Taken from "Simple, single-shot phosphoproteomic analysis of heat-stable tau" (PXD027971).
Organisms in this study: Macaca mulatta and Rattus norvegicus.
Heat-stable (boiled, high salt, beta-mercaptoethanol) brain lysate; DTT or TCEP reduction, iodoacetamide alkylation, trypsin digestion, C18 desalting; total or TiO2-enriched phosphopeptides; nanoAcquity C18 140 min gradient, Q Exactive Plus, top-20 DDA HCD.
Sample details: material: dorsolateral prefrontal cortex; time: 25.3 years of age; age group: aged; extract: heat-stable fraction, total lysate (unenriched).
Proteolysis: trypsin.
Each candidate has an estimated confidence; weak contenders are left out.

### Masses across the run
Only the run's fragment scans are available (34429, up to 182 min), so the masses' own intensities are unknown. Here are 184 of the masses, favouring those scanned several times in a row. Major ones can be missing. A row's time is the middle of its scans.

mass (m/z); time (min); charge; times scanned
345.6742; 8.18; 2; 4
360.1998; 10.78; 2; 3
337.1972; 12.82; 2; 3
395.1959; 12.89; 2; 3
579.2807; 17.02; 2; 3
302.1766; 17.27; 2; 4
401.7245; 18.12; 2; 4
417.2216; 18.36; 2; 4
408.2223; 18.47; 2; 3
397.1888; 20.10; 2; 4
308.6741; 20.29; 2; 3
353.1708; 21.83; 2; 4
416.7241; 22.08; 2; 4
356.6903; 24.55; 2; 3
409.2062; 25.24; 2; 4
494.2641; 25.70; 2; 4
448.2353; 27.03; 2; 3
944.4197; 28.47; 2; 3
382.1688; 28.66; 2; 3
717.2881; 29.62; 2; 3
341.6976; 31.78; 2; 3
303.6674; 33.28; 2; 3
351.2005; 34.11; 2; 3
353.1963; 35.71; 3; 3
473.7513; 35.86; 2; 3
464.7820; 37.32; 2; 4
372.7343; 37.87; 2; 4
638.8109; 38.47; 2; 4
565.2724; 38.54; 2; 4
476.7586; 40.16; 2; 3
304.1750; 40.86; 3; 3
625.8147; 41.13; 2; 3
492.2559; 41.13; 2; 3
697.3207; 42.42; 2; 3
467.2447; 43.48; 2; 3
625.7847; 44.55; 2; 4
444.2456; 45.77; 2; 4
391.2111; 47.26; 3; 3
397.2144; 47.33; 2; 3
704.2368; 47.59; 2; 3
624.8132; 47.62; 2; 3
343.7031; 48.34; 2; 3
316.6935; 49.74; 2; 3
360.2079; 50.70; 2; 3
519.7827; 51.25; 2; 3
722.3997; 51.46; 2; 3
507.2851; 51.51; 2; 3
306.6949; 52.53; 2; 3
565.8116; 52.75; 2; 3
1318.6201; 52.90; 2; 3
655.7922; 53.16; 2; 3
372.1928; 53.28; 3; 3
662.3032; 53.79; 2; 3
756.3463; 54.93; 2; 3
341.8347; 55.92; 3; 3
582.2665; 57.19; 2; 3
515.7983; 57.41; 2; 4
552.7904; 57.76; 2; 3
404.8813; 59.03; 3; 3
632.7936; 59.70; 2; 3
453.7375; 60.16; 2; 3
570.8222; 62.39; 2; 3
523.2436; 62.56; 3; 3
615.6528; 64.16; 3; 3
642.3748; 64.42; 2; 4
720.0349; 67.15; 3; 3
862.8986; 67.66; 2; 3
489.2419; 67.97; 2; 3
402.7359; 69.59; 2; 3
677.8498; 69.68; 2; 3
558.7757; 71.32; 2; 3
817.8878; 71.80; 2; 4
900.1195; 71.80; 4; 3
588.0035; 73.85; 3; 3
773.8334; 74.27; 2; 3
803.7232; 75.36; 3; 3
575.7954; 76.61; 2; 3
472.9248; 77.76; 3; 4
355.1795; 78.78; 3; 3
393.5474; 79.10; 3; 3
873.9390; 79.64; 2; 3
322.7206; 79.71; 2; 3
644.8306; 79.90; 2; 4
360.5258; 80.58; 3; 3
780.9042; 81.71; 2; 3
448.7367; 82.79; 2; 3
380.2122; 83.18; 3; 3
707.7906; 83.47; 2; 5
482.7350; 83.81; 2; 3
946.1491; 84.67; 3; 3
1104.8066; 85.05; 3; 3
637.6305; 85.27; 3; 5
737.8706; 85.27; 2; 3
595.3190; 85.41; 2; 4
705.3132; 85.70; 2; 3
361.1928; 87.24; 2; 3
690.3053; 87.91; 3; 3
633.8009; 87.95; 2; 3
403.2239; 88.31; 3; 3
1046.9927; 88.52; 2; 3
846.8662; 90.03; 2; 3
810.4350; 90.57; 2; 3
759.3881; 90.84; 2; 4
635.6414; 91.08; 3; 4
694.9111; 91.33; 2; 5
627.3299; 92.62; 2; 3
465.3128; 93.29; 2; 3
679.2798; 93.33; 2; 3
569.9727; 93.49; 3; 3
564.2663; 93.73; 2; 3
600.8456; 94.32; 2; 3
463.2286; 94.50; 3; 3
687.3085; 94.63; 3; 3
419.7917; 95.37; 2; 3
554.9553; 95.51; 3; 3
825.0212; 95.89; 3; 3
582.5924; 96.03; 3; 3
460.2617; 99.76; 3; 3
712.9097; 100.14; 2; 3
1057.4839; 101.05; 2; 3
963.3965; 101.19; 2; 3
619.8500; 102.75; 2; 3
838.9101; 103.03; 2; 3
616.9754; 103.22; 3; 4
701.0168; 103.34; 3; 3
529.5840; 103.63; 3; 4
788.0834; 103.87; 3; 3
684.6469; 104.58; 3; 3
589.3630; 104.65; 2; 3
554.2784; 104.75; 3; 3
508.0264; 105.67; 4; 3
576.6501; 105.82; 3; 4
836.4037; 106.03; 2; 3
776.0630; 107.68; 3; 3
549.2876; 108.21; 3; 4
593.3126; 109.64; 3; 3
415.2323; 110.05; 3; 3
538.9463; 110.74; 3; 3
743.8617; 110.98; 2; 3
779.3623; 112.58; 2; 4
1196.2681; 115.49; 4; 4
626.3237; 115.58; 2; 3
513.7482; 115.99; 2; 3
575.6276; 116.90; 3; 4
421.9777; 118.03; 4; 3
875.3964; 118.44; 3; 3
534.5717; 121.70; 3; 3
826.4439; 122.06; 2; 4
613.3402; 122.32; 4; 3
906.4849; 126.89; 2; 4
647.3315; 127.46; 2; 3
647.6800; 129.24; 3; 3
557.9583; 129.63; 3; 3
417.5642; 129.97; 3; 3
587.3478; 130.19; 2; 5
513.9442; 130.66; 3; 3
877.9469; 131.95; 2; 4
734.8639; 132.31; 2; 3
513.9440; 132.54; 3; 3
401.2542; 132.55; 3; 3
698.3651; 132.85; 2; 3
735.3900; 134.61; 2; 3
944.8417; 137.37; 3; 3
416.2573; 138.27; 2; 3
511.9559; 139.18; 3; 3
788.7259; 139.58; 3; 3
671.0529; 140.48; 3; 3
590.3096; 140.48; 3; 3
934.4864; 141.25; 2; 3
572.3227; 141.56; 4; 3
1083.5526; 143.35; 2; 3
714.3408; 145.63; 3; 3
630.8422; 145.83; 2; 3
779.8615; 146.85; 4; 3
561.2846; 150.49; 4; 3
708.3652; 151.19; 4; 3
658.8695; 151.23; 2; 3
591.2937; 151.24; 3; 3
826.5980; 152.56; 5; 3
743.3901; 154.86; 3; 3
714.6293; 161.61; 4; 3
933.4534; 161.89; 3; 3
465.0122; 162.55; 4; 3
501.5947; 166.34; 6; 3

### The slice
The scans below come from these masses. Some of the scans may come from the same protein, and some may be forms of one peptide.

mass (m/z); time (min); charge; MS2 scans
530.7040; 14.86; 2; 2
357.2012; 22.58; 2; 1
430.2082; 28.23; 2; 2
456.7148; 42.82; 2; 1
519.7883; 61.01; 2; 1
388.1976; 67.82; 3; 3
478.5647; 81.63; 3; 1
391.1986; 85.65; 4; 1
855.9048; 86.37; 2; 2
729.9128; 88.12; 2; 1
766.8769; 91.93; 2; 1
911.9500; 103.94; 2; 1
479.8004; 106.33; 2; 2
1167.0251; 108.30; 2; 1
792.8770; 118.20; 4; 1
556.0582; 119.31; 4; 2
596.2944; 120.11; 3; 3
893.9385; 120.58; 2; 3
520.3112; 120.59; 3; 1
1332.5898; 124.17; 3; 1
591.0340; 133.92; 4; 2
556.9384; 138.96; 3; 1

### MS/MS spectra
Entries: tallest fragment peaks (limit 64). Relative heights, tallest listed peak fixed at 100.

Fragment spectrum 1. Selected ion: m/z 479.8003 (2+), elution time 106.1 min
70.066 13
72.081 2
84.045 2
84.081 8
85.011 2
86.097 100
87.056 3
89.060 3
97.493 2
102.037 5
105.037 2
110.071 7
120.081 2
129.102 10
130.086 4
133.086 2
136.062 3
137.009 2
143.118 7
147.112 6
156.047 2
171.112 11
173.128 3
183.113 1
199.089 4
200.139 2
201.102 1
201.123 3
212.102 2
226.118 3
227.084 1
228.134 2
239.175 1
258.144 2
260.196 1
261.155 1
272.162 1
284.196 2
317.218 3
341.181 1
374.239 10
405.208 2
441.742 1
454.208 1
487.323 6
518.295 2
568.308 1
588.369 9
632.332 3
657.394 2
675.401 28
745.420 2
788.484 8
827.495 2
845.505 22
Call: LGLSTLGGLK (confidence 99%)
From: TPD52 like 2 (TPD52L2, A0A1D5QXB8)
Peak assignments: 84.081 [immonium K-NH3] | 86.097 [immonium L/I] | 129.102 [y1-H2O] | 130.086 [y1-NH3] | 143.118 [a2] | 147.112 [y1] | 171.112 [b2] | 173.128 [int LS-CO] | 183.113 [int LS-H2O] | 201.123 [int LS] | 228.134 [int LGG] | 258.144 [int GLS] | 260.196 [y2] | 272.162 [int TLG] | 284.196 [b3] | 317.218 [y3] | 374.239 [y4] | 487.323 [y5] | 588.369 [y6] | 657.394 [y7-H2O] | 675.401 [y7] | 788.484 [y8] | 827.495 [y9-H2O] | 845.505 [y9]

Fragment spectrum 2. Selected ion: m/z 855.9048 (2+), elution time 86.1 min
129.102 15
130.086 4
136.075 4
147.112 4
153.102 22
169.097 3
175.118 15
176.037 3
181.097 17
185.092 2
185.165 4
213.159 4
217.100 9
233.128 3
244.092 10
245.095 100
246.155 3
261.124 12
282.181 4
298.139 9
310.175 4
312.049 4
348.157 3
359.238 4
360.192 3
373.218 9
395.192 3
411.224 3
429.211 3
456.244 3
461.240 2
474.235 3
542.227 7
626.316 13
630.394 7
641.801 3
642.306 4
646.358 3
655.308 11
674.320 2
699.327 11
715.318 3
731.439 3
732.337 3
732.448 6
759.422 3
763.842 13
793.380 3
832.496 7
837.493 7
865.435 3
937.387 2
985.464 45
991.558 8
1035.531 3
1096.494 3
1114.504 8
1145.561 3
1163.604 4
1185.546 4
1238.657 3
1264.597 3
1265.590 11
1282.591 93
Call: LAPM(ox)PAEPFDNTTYK (confidence 99%)
From: NADH dehydrogenase [ubiquinone] flavoprotein 3, mitochondrial isoform a (NDUFV3, H9FUU3)
Peak assignments: 129.102 [y1-H2O] | 130.086 [y1-NH3] | 136.075 [immonium Y] | 147.112 [y1] | 282.181 [b3] | 298.139 [int PAE] | 310.175 [y2] | 395.192 [int PAEP] | 411.224 [y3] | 429.211 [b4] | 542.227 [int PM(ox)PAE] | 626.316 [y5] | 641.801 [y11++] | 642.306 [y11++ M+1] | 715.318 [y12++] | 763.842 [y13++] | 985.464 [y8] | 1096.494 [y9-H2O] | 1114.504 [y9] | 1185.546 [y10] | 1282.591 [y11]

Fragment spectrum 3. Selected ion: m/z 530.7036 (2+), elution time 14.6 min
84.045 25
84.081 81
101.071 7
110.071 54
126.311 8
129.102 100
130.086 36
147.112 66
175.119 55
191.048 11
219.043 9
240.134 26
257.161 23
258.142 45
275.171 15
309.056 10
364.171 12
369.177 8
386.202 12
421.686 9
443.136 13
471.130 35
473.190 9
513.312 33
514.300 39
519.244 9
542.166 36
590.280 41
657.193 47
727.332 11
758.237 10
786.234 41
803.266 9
Call: DCDHADEQK (confidence 99%)
From: CCHC-type zinc finger nucleic acid binding protein (Cnbp, P62634, Rattus norvegicus)
Peak assignments: 84.045 [immonium E-H2O] | 84.081 [immonium K-NH3] | 101.071 [immonium Q] | 110.071 [immonium H] | 129.102 [y1-H2O] | 130.086 [y1-NH3] | 147.112 [y1] | 191.048 [a2] | 219.043 [b2] | 257.161 [y2-H2O] | 258.142 [y2-NH3] | 275.171 [y2] | 364.171 [y6++] | 386.202 [y3-H2O] | 421.686 [y7++] | 443.136 [a4] | 471.130 [b4] | 473.190 [y8++] | 519.244 [y4] | 542.166 [b5] | 590.280 [y5] | 657.193 [b6] | 727.332 [y6] | 758.237 [a7] | 786.234 [b7]

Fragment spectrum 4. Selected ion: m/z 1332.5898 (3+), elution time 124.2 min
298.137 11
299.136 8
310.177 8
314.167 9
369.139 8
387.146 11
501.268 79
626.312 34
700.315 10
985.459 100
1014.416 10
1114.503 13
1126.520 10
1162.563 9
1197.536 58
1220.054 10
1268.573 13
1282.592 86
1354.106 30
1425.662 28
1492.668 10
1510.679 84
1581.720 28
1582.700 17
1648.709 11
Call: LEAEGEAMEDAAAPGDDRGGTQELAPMPAEPFDNTTYK as its M+1 isotope (confidence 90%)
From: NADH dehydrogenase [ubiquinone] flavoprotein 3, mitochondrial isoform a (NDUFV3, H9FUU3)
Peak assignments: 298.137 [int PAE] | 310.177 [y2] | 314.167 [b3] | 626.312 [y5] | 700.315 [b7] | 985.459 [y8] | 1114.503 [y9] | 1268.573 [y23-NH3++] | 1282.592 [y11] | 1354.106 [y25++] | 1492.668 [y13-H2O] | 1510.679 [y13] | 1581.720 [y14] | 1582.700 [y30++]

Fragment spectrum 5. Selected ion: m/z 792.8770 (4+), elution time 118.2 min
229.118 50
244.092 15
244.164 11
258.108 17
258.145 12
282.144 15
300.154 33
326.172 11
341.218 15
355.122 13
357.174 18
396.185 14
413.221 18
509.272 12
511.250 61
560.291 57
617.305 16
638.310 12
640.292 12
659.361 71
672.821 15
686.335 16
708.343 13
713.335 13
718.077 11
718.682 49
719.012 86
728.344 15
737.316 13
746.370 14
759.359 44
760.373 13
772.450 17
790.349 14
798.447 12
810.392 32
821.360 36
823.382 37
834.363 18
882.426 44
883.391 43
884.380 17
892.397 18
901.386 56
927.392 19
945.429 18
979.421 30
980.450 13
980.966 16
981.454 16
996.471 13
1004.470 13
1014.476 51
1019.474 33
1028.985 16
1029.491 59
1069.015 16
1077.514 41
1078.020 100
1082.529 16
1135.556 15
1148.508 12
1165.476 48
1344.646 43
Call: AGEATVEDQIPPSN(deam)LETAPVEHHQGFHEK (confidence 85%); else another sequence or form (confidence 15%)
From: NADH dehydrogenase [ubiquinone] flavoprotein 3, mitochondrial isoform a (NDUFV3, H9FUU3)
Peak assignments: 229.118 [int VE] | 244.092 [int DQ] | 258.108 [b3] | 258.145 [y2-H2O] | 282.144 [int PPS] | 300.154 [y5-H2O++] | 326.172 [int PVE] | 357.174 [int DQI] | 396.185 [y3-NH3] | 413.221 [y3] | 511.250 [b6-H2O] | 560.291 [y4] | 617.305 [y5] | 640.292 [b7-H2O] | 672.821 [y11++] | 708.343 [y12++] | 719.012 [y19+++] | 728.344 [y6-NH3] | 823.382 [y14++] | 882.426 [y7] | 883.391 [b9-H2O] | 884.380 [b9-NH3] | 901.386 [b9] | 980.966 [y17++] | 996.471 [b10-H2O] | 1014.476 [b10] | 1019.474 [y8] | 1029.491 [y18++] | 1069.015 [y19-H2O++] | 1078.020 [y19++] | 1148.508 [y9] | 1344.646 [y11]

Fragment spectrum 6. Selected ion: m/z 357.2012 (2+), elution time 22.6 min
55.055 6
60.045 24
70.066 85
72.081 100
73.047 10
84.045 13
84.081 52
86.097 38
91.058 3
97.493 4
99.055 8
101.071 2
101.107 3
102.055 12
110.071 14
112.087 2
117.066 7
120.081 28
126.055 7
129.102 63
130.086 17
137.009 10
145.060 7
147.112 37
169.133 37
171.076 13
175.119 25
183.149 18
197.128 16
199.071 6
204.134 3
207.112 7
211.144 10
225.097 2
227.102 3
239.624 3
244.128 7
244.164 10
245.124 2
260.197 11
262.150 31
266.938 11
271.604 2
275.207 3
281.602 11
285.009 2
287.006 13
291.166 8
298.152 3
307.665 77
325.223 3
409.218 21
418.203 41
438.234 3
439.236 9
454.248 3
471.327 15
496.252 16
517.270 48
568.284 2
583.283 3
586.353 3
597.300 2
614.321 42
Call: VPAPSSR (confidence 80%); else another sequence or form (confidence 20%)
From: Uncharacterized protein (A0A5F8APB7), if the peptide is right
Peak assignments: 60.045 [immonium S] | 70.066 [immonium P] | 72.081 [immonium V] | 112.087 [immonium R-NH3] | 169.133 [a2] | 175.119 [y1] | 197.128 [b2] | 245.124 [y2-NH3] | 262.150 [y2] | 307.665 [y6++] | 517.270 [y5] | 597.300 [y6-NH3] | 614.321 [y6]

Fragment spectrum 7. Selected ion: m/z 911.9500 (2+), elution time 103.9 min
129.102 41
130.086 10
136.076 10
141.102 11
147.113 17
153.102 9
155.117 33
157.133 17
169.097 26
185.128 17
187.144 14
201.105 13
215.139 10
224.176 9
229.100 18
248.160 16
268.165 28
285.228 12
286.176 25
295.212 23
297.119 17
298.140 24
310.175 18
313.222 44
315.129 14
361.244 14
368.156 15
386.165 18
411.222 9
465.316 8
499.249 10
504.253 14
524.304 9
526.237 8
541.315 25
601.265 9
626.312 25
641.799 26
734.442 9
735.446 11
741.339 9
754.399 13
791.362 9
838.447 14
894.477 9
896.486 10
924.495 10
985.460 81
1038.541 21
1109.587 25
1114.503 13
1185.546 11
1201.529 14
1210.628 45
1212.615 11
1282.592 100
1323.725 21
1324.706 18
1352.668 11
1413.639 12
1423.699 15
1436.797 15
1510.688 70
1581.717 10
Relative to scan 2, this peptide measures about 112.09 Da heavier. The peaks in common include that scan's y2, y3, y5, y8, y9, y10, y11 and y11++. Moved by the same mass: scan 2's b4 to 541.315 (b5 here).
Call: KLAPMPAEPFDNTTYK (confidence 90%)
From: a variant or close relative of NADH dehydrogenase [ubiquinone] flavoprotein 3, mitochondrial isoform a (NDUFV3, H9FUU3)
Peak assignments: 129.102 [y1-H2O] | 130.086 [y1-NH3] | 136.076 [immonium Y] | 141.102 [int AP-CO] | 147.113 [y1] | 157.133 [int LA-CO] | 169.097 [int AP] | 185.128 [int LA] | 201.105 [int PM-CO] | 224.176 [b2-H2O] | 229.100 [int PM] | 285.228 [a3] | 295.212 [b3-H2O] | 298.140 [int PAE] | 310.175 [y2] | 313.222 [b3] | 411.222 [y3] | 541.315 [b5] | 626.312 [y5] | 641.799 [y11++] | 741.339 [y6] | 791.362 [y14++] | 838.447 [b8] | 985.460 [y8] | 1114.503 [y9] | 1185.546 [y10] | 1282.592 [y11] | 1413.639 [y12] | 1510.688 [y13] | 1581.717 [y14]
Another precursor seems to contribute: ENAALLTANGLHLSQNR, charge 2, m/z 911.48; its peaks: 315.129 [b3] | 386.165 [b4] | 499.249 [b5] | 504.253 [y4] | 924.495 [y8] | 1038.541 [y9] | 1210.628 [y11] | 1436.797 [y13]

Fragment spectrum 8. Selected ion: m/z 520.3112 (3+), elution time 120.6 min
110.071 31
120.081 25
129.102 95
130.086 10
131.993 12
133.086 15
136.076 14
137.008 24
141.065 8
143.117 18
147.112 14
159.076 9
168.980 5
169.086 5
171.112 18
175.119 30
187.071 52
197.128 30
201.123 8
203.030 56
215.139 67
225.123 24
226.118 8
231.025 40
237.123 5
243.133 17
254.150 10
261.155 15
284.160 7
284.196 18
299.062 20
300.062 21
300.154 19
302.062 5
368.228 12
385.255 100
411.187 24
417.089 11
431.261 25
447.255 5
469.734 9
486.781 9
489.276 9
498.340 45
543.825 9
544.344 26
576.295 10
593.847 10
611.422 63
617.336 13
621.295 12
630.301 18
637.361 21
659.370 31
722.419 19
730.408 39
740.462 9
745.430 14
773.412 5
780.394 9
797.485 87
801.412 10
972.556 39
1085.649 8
Call: LGLSTLGGLKQNLSR as its M+2 isotope (confidence 99%)
From: TPD52 like 2 (TPD52L2, A0A1D5QXB8)
Peak assignments: 143.117 [a2] | 171.112 [b2] | 175.119 [y1] | 284.196 [b3] | 486.781 [y9++] | 489.276 [y4] | 593.847 [y11++] | 617.336 [y5] | 637.361 [y12++] | 722.419 [y14++] | 745.430 [y6] | 972.556 [y9] | 1085.649 [y10]

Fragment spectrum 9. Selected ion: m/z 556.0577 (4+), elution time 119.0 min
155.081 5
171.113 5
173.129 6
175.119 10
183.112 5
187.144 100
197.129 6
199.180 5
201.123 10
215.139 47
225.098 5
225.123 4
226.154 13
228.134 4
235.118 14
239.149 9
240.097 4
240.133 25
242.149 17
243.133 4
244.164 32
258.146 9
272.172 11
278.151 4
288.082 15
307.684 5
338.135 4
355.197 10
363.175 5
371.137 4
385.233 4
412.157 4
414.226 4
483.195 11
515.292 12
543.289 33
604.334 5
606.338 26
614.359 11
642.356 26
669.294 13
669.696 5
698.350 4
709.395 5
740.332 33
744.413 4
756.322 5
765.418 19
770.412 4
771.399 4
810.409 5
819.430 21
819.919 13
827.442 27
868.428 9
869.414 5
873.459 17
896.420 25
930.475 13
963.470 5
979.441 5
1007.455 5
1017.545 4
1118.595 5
Call: TLLQKPHADVTGPEKPHQPK (confidence 90%)
From: NADH dehydrogenase [ubiquinone] flavoprotein 3, mitochondrial isoform a (NDUFV3, H9FUU3)
Peak assignments: 187.144 [a2] | 197.129 [b2-H2O] | 215.139 [b2] | 226.154 [y2-H2O] | 240.133 [int VTG-H2O] | 244.164 [y2] | 258.146 [int VTG] | 355.197 [y3-NH3] | 363.175 [int PHQ] | 606.338 [y5] | 669.696 [y18+++] | 810.409 [y15-H2O++] | 819.430 [y15++] | 1017.545 [y9] | 1118.595 [y10]

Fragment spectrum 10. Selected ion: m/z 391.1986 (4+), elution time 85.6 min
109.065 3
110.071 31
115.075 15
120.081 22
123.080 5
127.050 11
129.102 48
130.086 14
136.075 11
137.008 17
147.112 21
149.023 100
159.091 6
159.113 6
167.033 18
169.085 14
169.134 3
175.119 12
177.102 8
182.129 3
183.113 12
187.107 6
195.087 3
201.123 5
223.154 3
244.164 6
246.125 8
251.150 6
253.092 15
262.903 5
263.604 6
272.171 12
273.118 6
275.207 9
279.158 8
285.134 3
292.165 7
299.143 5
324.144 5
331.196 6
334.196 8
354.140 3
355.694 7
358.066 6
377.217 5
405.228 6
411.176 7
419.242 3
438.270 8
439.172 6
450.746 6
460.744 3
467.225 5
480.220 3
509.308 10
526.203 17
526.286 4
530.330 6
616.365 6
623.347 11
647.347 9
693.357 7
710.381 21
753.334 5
Call: SWHDVQVSNAYKK (confidence 99%)
From: TPD52 like 2 (TPD52L2, A0A1D5QXB8)
Peak assignments: 110.071 [immonium H] | 129.102 [y1-H2O] | 130.086 [y1-NH3] | 136.075 [immonium Y] | 147.112 [y1] | 159.091 [immonium W] | 246.125 [a2] | 263.604 [b4++] | 273.118 [int SNA] | 275.207 [y2] | 355.694 [y6++] | 405.228 [y7++] | 411.176 [b3] | 438.270 [y3] | 439.172 [int WHD] | 460.744 [y8-NH3++] | 480.220 [int HDVQ] | 509.308 [y4] | 526.203 [b4] | 623.347 [y5] | 693.357 [y6-NH3] | 710.381 [y6] | 753.334 [b6]

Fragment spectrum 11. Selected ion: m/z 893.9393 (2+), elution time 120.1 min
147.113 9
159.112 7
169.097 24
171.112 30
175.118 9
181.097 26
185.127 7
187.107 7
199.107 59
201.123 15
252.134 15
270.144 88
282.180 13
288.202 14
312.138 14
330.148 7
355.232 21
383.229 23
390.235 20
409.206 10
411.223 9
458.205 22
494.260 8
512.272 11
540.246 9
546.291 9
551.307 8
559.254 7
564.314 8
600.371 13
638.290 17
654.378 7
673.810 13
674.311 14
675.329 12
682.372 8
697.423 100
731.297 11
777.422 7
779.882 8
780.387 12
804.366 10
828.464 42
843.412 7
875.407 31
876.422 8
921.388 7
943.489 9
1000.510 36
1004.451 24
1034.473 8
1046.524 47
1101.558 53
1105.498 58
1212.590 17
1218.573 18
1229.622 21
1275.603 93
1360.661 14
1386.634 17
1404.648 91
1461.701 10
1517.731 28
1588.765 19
Call: TPAIEGLTEAEEEELR (confidence 99%)
From: TPD52 like 2 (TPD52L2, A0A1D5QXB8)
Peak assignments: 169.097 [int PA] | 171.112 [a2] | 175.118 [y1] | 181.097 [b2-H2O] | 185.127 [int AI] | 199.107 [b2] | 252.134 [b3-H2O] | 270.144 [b3] | 282.180 [int PAI] | 288.202 [y2] | 355.232 [a4] | 383.229 [b4] | 411.223 [int PAIE] | 494.260 [b5-H2O] | 512.272 [b5] | 546.291 [y4] | 654.378 [a7] | 675.329 [y5] | 682.372 [b7] | 804.366 [y6] | 843.412 [y15++] | 875.407 [y7] | 1004.451 [y8] | 1105.498 [y9] | 1218.573 [y10] | 1275.603 [y11] | 1386.634 [y12-H2O] | 1404.648 [y12] | 1517.731 [y13] | 1588.765 [y14]
Another precursor seems to contribute: DLPTMQTGDMPPLSGVK, charge 2, m/z 893.94; its peaks: 147.113 [y1] | 390.235 [y4] | 600.371 [y6] | 697.423 [y7] | 828.464 [y8] | 943.489 [y9] | 1000.510 [y10] | 1101.558 [y11] | 1229.622 [y12] | 1360.661 [y13] | 1461.701 [y14]

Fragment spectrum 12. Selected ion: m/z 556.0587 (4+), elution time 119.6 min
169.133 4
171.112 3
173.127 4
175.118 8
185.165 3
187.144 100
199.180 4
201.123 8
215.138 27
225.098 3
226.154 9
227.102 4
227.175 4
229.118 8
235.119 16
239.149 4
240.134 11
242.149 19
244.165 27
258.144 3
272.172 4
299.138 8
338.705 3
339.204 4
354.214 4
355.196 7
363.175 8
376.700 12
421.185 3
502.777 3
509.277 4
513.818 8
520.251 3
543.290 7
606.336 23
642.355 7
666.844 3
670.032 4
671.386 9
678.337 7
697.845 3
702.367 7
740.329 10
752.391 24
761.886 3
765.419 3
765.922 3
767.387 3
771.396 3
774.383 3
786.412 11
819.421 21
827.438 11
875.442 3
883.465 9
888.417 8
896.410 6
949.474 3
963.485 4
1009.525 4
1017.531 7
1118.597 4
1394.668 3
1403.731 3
Same precursor as scan 9. Recurring here: scan 9's b2, y2, y5, y9, y10 and y15++.
Call: TLLQKPHADVTGPEKPHQPK (confidence 99%)
From: NADH dehydrogenase [ubiquinone] flavoprotein 3, mitochondrial isoform a (NDUFV3, H9FUU3)
Peak assignments: 173.127 [int VT-CO] | 187.144 [a2] | 199.180 [int LL-CO] | 201.123 [int VT] | 215.138 [b2] | 226.154 [y2-H2O] | 227.102 [int PE] | 227.175 [int LL] | 235.119 [int PH] | 240.134 [int EK-H2O] | 242.149 [int LQ] | 244.165 [y2] | 258.144 [int EK] | 354.214 [y3-H2O] | 355.196 [y3-NH3] | 363.175 [int PHQ] | 421.185 [int PHAD] | 502.777 [b9++] | 509.277 [y4] | 520.251 [int PHADV] | 606.336 [y5] | 666.844 [y12++] | 702.367 [y13++] | 761.886 [y14-H2O++] | 819.421 [y15++] | 883.465 [y16++] | 1017.531 [y9] | 1118.597 [y10] | 1403.731 [y13]

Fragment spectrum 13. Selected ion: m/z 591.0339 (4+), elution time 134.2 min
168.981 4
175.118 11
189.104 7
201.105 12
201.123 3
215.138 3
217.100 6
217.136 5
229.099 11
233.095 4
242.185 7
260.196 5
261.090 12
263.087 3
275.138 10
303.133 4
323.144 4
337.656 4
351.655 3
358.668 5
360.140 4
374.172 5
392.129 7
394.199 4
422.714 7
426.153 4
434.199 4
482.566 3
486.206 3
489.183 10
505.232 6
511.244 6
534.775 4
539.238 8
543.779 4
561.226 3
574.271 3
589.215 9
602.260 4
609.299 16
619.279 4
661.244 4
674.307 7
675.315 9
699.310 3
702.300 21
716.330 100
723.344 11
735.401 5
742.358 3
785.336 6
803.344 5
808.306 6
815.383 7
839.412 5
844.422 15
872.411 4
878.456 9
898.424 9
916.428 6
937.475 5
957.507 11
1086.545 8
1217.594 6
Call: ICANHYITPMMELKPNAGSDR (confidence 99%)
From: Ran-specific GTPase-activating protein (RANBP1, A0A1D5RHC9)
Peak assignments: 175.118 [y1] | 189.104 [a2] | 201.105 [int PM-CO] | 215.138 [int IT] | 217.100 [b2] | 229.099 [int PM] | 233.095 [int ME-CO] | 242.185 [int LK] | 261.090 [int ME] | 263.087 [int MM] | 323.144 [int ANH] | 351.655 [b6++] | 358.668 [y7++] | 360.140 [int PMM] | 374.172 [int MEL] | 392.129 [int MME] | 422.714 [y8++] | 426.153 [int CANH] | 434.199 [y4] | 482.566 [y13+++] | 486.206 [int ANHY] | 489.183 [int PMME] | 505.232 [y5] | 511.244 [a5] | 534.775 [y10-H2O++] | 539.238 [b5] | 543.779 [y10++] | 609.299 [y11++] | 619.279 [y6] | 674.307 [a6] | 699.310 [y7-NH3] | 702.300 [b6] | 716.330 [y7] | 723.344 [y13++] | 815.383 [b7] | 844.422 [y8] | 898.424 [b8-H2O] | 916.428 [b8] | 957.507 [y9] | 1086.545 [y10] | 1217.594 [y11]

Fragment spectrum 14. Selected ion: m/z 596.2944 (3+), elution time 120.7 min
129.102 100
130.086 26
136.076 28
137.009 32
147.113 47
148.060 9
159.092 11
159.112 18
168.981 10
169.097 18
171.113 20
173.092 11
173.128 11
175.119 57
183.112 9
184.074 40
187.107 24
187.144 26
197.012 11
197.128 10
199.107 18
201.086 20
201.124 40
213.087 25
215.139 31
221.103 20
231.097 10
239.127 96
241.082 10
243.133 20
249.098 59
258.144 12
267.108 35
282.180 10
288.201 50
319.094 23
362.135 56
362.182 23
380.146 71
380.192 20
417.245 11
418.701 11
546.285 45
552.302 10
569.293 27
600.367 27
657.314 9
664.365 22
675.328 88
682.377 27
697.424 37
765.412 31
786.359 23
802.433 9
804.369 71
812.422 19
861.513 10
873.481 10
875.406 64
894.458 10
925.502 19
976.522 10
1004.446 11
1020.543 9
The same neutral mass as scan 11, at another charge. Recurring here: that scan's b7, y1, y2, y4, y5, y6, y7 and y8.
Call: TPAIEGLTEAEEEELR (confidence 99%)
From: TPD52 like 2 (TPD52L2, A0A1D5QXB8)
Peak assignments: 171.113 [a2] | 175.119 [y1] | 199.107 [b2] | 282.180 [int PAI] | 288.201 [y2] | 417.245 [y3] | 546.285 [y4] | 569.293 [b6] | 657.314 [y5-H2O] | 664.365 [b7-H2O] | 675.328 [y5] | 682.377 [b7] | 765.412 [b8-H2O] | 786.359 [y6-H2O] | 804.369 [y6] | 875.406 [y7] | 894.458 [b9-H2O] | 1004.446 [y8]

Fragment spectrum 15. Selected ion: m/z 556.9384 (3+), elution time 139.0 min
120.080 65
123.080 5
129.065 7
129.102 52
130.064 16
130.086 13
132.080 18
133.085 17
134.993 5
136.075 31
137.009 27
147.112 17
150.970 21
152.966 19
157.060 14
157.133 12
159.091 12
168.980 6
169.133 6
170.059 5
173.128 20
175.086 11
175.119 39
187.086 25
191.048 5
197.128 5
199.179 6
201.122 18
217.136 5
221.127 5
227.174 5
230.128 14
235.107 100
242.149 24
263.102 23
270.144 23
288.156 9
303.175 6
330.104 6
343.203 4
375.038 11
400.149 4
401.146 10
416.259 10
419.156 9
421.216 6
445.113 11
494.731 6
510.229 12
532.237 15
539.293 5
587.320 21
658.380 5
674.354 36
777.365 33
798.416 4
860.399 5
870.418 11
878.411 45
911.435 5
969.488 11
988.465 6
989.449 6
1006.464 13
Call: DFSSIIQTCSGNIQR (confidence 99%)
From: Syntaxin-12 (EGK_00447, G7MHZ1)
Peak assignments: 120.080 [immonium F] | 173.128 [int SI-CO] | 175.119 [y1] | 191.048 [int CS] | 199.179 [int II-CO] | 201.122 [int SI] | 227.174 [int II] | 235.107 [a2] | 242.149 [int IQ] | 263.102 [b2] | 270.144 [int SSI-H2O] | 288.156 [int SSI] | 303.175 [y2] | 416.259 [y3] | 419.156 [b4-H2O] | 494.731 [y9-H2O++] | 532.237 [b5-H2O] | 587.320 [y5] | 674.354 [y6] | 777.365 [y7] | 860.399 [y8-H2O] | 878.411 [y8] | 988.465 [y9-H2O] | 989.449 [y9-NH3] | 1006.464 [y9]

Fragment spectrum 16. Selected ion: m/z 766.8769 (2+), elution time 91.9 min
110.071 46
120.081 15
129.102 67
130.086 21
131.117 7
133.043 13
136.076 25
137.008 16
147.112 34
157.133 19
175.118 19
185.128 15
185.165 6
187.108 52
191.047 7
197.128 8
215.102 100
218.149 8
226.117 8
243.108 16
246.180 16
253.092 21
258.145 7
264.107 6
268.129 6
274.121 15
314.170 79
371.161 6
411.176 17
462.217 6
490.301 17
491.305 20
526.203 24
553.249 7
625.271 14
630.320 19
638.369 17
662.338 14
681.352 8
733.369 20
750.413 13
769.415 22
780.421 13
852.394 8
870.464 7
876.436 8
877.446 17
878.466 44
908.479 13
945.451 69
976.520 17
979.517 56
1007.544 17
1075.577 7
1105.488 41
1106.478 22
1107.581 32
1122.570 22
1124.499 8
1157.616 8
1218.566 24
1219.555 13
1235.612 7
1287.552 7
Call: SWHDVQVSNAYVK (confidence 99%)
From: a variant or close relative of TPD52 like 2 (TPD52L2, A0A1D5QXB8)
Peak assignments: 110.071 [immonium H] | 129.102 [y1-H2O] | 130.086 [y1-NH3] | 136.076 [immonium Y] | 147.112 [y1] | 246.180 [y2] | 274.121 [b2] | 411.176 [b3] | 526.203 [b4] | 625.271 [b5] | 630.320 [y11++] | 681.352 [y6] | 780.421 [y7] | 852.394 [b7] | 908.479 [y8] | 1007.544 [y9] | 1122.570 [y10] | 1124.499 [b10] | 1287.552 [b11]

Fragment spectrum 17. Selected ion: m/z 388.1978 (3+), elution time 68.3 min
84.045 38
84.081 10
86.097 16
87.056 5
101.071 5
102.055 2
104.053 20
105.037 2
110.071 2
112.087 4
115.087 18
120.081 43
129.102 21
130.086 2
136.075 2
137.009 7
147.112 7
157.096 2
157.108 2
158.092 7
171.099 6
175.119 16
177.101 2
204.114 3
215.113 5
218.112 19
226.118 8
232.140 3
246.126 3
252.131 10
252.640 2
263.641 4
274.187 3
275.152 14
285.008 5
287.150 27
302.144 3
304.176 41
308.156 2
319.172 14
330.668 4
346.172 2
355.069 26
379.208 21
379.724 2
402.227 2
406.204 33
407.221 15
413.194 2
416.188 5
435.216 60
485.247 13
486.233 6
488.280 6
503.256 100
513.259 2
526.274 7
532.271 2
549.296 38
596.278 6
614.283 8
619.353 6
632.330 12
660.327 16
Call: FRMPQPSSGR (confidence 99%)
From: NADH dehydrogenase [ubiquinone] flavoprotein 3, mitochondrial isoform a (NDUFV3, H9FUU3)
Peak assignments: 84.045 [immonium Q-NH3] | 101.071 [immonium Q] | 104.053 [immonium M] | 112.087 [immonium R-NH3] | 120.081 [immonium F] | 157.108 [y1-H2O] | 158.092 [y1-NH3] | 175.119 [y1] | 215.113 [y2-NH3] | 218.112 [b3++] | 226.118 [int PQ] | 232.140 [y2] | 252.131 [y5++] | 287.150 [b2-NH3] | 302.144 [y3-NH3] | 304.176 [b2] | 319.172 [y3] | 330.668 [b5++] | 406.204 [y4] | 407.221 [a3] | 435.216 [b3] | 485.247 [y5-H2O] | 486.233 [y5-NH3] | 503.256 [y5] | 513.259 [int RMPQ] | 532.271 [b4] | 614.283 [y6-NH3] | 632.330 [a5] | 660.327 [b5]

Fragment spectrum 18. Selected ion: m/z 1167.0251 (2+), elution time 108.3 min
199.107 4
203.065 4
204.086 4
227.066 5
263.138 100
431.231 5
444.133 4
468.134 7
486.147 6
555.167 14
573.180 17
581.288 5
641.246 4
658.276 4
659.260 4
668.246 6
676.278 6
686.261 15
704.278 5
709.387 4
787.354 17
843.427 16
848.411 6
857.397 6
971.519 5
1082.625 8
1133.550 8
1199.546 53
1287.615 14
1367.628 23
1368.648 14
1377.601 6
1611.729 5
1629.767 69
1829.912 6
Call: EN(deam)GSDSLPSSAGSGDKPLSDPAPF (confidence 90%)
From: TPD52 like 2 (TPD52L2, A0A1D5QXB8)
Peak assignments: 203.065 [int SD] | 227.066 [b2-H2O] | 263.138 [y2] | 431.231 [y4] | 486.147 [b5-H2O] | 573.180 [b6-H2O] | 676.278 [a7] | 686.261 [b7-H2O] | 704.278 [b7] | 843.427 [y8] | 971.519 [y9] | 1287.615 [y13] | 1629.767 [y17] | 1829.912 [y19]

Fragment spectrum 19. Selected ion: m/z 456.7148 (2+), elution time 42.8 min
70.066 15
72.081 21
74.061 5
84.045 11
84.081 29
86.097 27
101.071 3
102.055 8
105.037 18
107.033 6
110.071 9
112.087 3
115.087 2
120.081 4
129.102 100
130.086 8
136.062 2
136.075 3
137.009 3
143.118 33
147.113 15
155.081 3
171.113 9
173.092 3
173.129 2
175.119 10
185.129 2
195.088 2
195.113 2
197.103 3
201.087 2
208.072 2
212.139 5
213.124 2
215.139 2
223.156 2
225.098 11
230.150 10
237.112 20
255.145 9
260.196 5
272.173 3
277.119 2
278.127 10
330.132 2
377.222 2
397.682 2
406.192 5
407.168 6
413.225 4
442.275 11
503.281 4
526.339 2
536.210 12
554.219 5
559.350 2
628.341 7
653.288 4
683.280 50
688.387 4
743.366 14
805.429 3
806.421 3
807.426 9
Call: TKFEECR (confidence 99%)
From: Ran-specific GTPase-activating protein (RANBP1, A0A1D5RHC9)
Peak assignments: 74.061 [a1] | 84.045 [immonium E-H2O] | 84.081 [immonium K-NH3] | 102.055 [immonium E] | 112.087 [immonium R-NH3] | 120.081 [immonium F] | 175.119 [y1] | 212.139 [b2-H2O] | 213.124 [b2-NH3] | 230.150 [b2] | 278.127 [y2] | 377.222 [b3] | 397.682 [y6-NH3++] | 406.192 [y6++] | 407.168 [y3] | 536.210 [y4] | 683.280 [y5]

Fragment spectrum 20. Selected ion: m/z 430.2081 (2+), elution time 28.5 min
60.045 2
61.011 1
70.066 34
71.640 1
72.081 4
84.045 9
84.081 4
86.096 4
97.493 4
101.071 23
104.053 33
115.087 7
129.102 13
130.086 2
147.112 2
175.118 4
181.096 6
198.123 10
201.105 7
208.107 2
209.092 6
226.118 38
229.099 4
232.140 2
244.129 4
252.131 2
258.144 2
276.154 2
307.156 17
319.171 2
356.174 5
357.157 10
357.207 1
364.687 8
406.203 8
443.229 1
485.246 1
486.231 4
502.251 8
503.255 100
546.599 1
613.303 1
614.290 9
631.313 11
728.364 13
Against scan 17, this peptide measures about 303.17 Da lighter. Recurring here: scan 17's y1, y2, y3, y4, y5 and y5++. Moved by the same mass: that scan's b4 to 229.099 (b2 here), b5 to 357.157 (b3 here).
Call: MPQPSSGR (confidence 99%)
From: NADH dehydrogenase [ubiquinone] flavoprotein 3, mitochondrial isoform a (NDUFV3, H9FUU3)
Peak assignments: 60.045 [immonium S] | 70.066 [immonium P] | 84.045 [immonium Q-NH3] | 101.071 [immonium Q] | 104.053 [immonium M] | 175.118 [y1] | 198.123 [int PQ-CO] | 201.105 [a2] | 226.118 [int PQ] | 229.099 [b2] | 232.140 [y2] | 252.131 [y5++] | 307.156 [y6-H2O++] | 319.171 [y3] | 356.174 [y7-NH3++] | 357.157 [b3] | 364.687 [y7++] | 406.203 [y4] | 485.246 [y5-H2O] | 486.231 [y5-NH3] | 503.255 [y5] | 613.303 [y6-H2O] | 614.290 [y6-NH3] | 631.313 [y6] | 728.364 [y7]

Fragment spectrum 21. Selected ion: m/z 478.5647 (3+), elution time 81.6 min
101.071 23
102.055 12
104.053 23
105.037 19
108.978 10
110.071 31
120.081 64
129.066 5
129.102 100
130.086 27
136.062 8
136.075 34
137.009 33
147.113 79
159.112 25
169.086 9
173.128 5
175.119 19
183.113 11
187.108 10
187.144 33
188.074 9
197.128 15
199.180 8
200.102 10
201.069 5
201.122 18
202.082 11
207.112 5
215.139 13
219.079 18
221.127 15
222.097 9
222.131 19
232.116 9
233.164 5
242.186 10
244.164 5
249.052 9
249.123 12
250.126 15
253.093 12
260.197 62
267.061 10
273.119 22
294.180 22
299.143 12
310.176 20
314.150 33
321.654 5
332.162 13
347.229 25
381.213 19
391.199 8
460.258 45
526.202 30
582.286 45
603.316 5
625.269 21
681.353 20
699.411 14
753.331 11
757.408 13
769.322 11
Compared with scan 10, this peptide measures about 128.09 Da lighter. The peaks in common include scan 10's b4, b6 and y1. Shifted by that mass: that scan's y3 to 310.176 (y2 here), y4 to 381.213 (y3 here), y6 to 582.286 (y5 here).
Call: SWHDVQVSNAYK (confidence 99%)
From: TPD52 like 2 (TPD52L2, A0A1D5QXB8)
Peak assignments: 101.071 [immonium Q] | 110.071 [immonium H] | 129.102 [y1-H2O] | 130.086 [y1-NH3] | 136.075 [immonium Y] | 147.113 [y1] | 273.119 [int SNA] | 310.176 [y2] | 381.213 [y3] | 526.202 [b4] | 582.286 [y5] | 625.269 [b5] | 681.353 [y6] | 753.331 [b6]

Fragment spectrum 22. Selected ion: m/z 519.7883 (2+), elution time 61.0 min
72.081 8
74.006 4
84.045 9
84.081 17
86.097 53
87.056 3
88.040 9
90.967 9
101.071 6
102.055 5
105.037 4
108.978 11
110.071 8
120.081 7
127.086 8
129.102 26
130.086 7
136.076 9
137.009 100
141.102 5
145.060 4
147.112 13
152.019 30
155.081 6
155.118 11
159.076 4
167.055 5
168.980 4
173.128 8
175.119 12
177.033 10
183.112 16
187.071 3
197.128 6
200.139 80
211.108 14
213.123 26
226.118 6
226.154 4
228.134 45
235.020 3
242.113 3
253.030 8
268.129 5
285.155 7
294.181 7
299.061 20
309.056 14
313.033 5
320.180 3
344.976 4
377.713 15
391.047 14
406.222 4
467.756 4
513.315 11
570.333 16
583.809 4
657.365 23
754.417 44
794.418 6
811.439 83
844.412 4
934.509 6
Call: NLGPSGPQLR (confidence 99%)
From: Syntaxin-12 (EGK_00447, G7MHZ1)
Peak assignments: 84.045 [immonium Q-NH3] | 86.097 [immonium L/I] | 87.056 [a1] | 101.071 [immonium Q] | 127.086 [int GP-CO] | 145.060 [int SG] | 155.081 [int GP] | 175.119 [y1] | 200.139 [a2] | 211.108 [b2-NH3] | 226.118 [int PQ] | 228.134 [b2] | 242.113 [int GPS] | 268.129 [b3-NH3] | 285.155 [b3] | 320.180 [y6-H2O++] | 377.713 [y7++] | 406.222 [y8++] | 513.315 [y4] | 570.333 [y5] | 657.365 [y6] | 754.417 [y7] | 794.418 [y8-NH3] | 811.439 [y8]

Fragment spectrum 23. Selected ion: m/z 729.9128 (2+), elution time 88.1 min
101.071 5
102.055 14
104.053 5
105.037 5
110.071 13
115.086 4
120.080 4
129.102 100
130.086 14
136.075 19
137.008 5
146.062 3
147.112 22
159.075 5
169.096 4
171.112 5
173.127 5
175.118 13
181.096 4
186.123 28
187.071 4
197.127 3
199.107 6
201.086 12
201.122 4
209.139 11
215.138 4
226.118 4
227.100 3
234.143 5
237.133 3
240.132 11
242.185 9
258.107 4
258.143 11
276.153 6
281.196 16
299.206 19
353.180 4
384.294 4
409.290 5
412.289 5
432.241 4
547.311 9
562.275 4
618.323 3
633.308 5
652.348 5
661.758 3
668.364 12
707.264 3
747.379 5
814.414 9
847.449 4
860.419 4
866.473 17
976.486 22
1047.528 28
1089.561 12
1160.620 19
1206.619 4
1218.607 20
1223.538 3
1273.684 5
Call: GKLLATQEAAELSK (confidence 99%)
From: NADH dehydrogenase [ubiquinone] flavoprotein 3, mitochondrial isoform a (NDUFV3, H9FUU3)
Peak assignments: 101.071 [immonium Q] | 102.055 [immonium E] | 129.102 [y1-H2O] | 130.086 [y1-NH3] | 147.112 [y1] | 169.096 [b2-NH3] | 186.123 [b2] | 234.143 [y2] | 281.196 [b3-H2O] | 299.206 [b3] | 384.294 [a4] | 412.289 [b4] | 547.311 [y5] | 747.379 [y7] | 976.486 [y9] | 1047.528 [y10] | 1160.620 [y11] | 1273.684 [y12]

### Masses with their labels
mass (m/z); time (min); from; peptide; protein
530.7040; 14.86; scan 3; DCDHADEQK; Cnbp
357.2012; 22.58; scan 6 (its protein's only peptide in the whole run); VPAPSSR (uncertain); Uncharacterized protein (A0A5F8APB7), if the peptide is right (rests on one peptide)
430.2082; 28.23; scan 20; MPQPSSGR; NDUFV3
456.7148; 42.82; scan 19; TKFEECR; RANBP1
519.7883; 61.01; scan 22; NLGPSGPQLR; Syntaxin-12 (G7MHZ1)
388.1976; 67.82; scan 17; FRMPQPSSGR; NDUFV3
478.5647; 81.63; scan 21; SWHDVQVSNAYK; TPD52L2
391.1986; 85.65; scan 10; SWHDVQVSNAYKK; TPD52L2
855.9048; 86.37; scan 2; LAPM(ox)PAEPFDNTTYK; NDUFV3
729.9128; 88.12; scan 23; GKLLATQEAAELSK; NDUFV3
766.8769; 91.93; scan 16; SWHDVQVSNAYVK; a variant or close relative of TPD52L2
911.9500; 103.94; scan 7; KLAPMPAEPFDNTTYK; a variant or close relative of NDUFV3
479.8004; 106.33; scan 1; LGLSTLGGLK; TPD52L2
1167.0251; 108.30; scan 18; EN(deam)GSDSLPSSAGSGDKPLSDPAPF; TPD52L2
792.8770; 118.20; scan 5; AGEATVEDQIPPSN(deam)LETAPVEHHQGFHEK; NDUFV3
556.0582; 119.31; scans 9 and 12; TLLQKPHADVTGPEKPHQPK; NDUFV3
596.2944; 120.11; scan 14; TPAIEGLTEAEEEELR; TPD52L2
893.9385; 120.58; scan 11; TPAIEGLTEAEEEELR; TPD52L2
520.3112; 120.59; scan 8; LGLSTLGGLKQNLSR as its M+2 isotope; TPD52L2
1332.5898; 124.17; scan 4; LEAEGEAMEDAAAPGDDRGGTQELAPMPAEPFDNTTYK as its M+1 isotope; NDUFV3
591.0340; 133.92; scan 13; ICANHYITPMMELKPNAGSDR; RANBP1
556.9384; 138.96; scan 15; DFSSIIQTCSGNIQR; Syntaxin-12 (G7MHZ1)

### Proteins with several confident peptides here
- Scans 1, 8, 10, 11, 14, 16, 18 and 21: 7 peptides of TPD52 like 2 (TPD52L2, A0A1D5QXB8) or of its close relatives.
- Scans 2, 4, 5, 7, 9, 12, 17, 20 and 23: 8 peptides of NADH dehydrogenase [ubiquinone] flavoprotein 3, mitochondrial isoform a (NDUFV3, H9FUU3) or of its close relatives.
- Scans 13 and 19: 2 peptides of Ran-specific GTPase-activating protein (RANBP1, A0A1D5RHC9). These scans cover residues 175-195 and 230-236 of its 278 residues.
- Scans 15 and 22: 2 peptides of Syntaxin-12 (EGK_00447, G7MHZ1). These scans cover residues 11-35 of its 299 residues.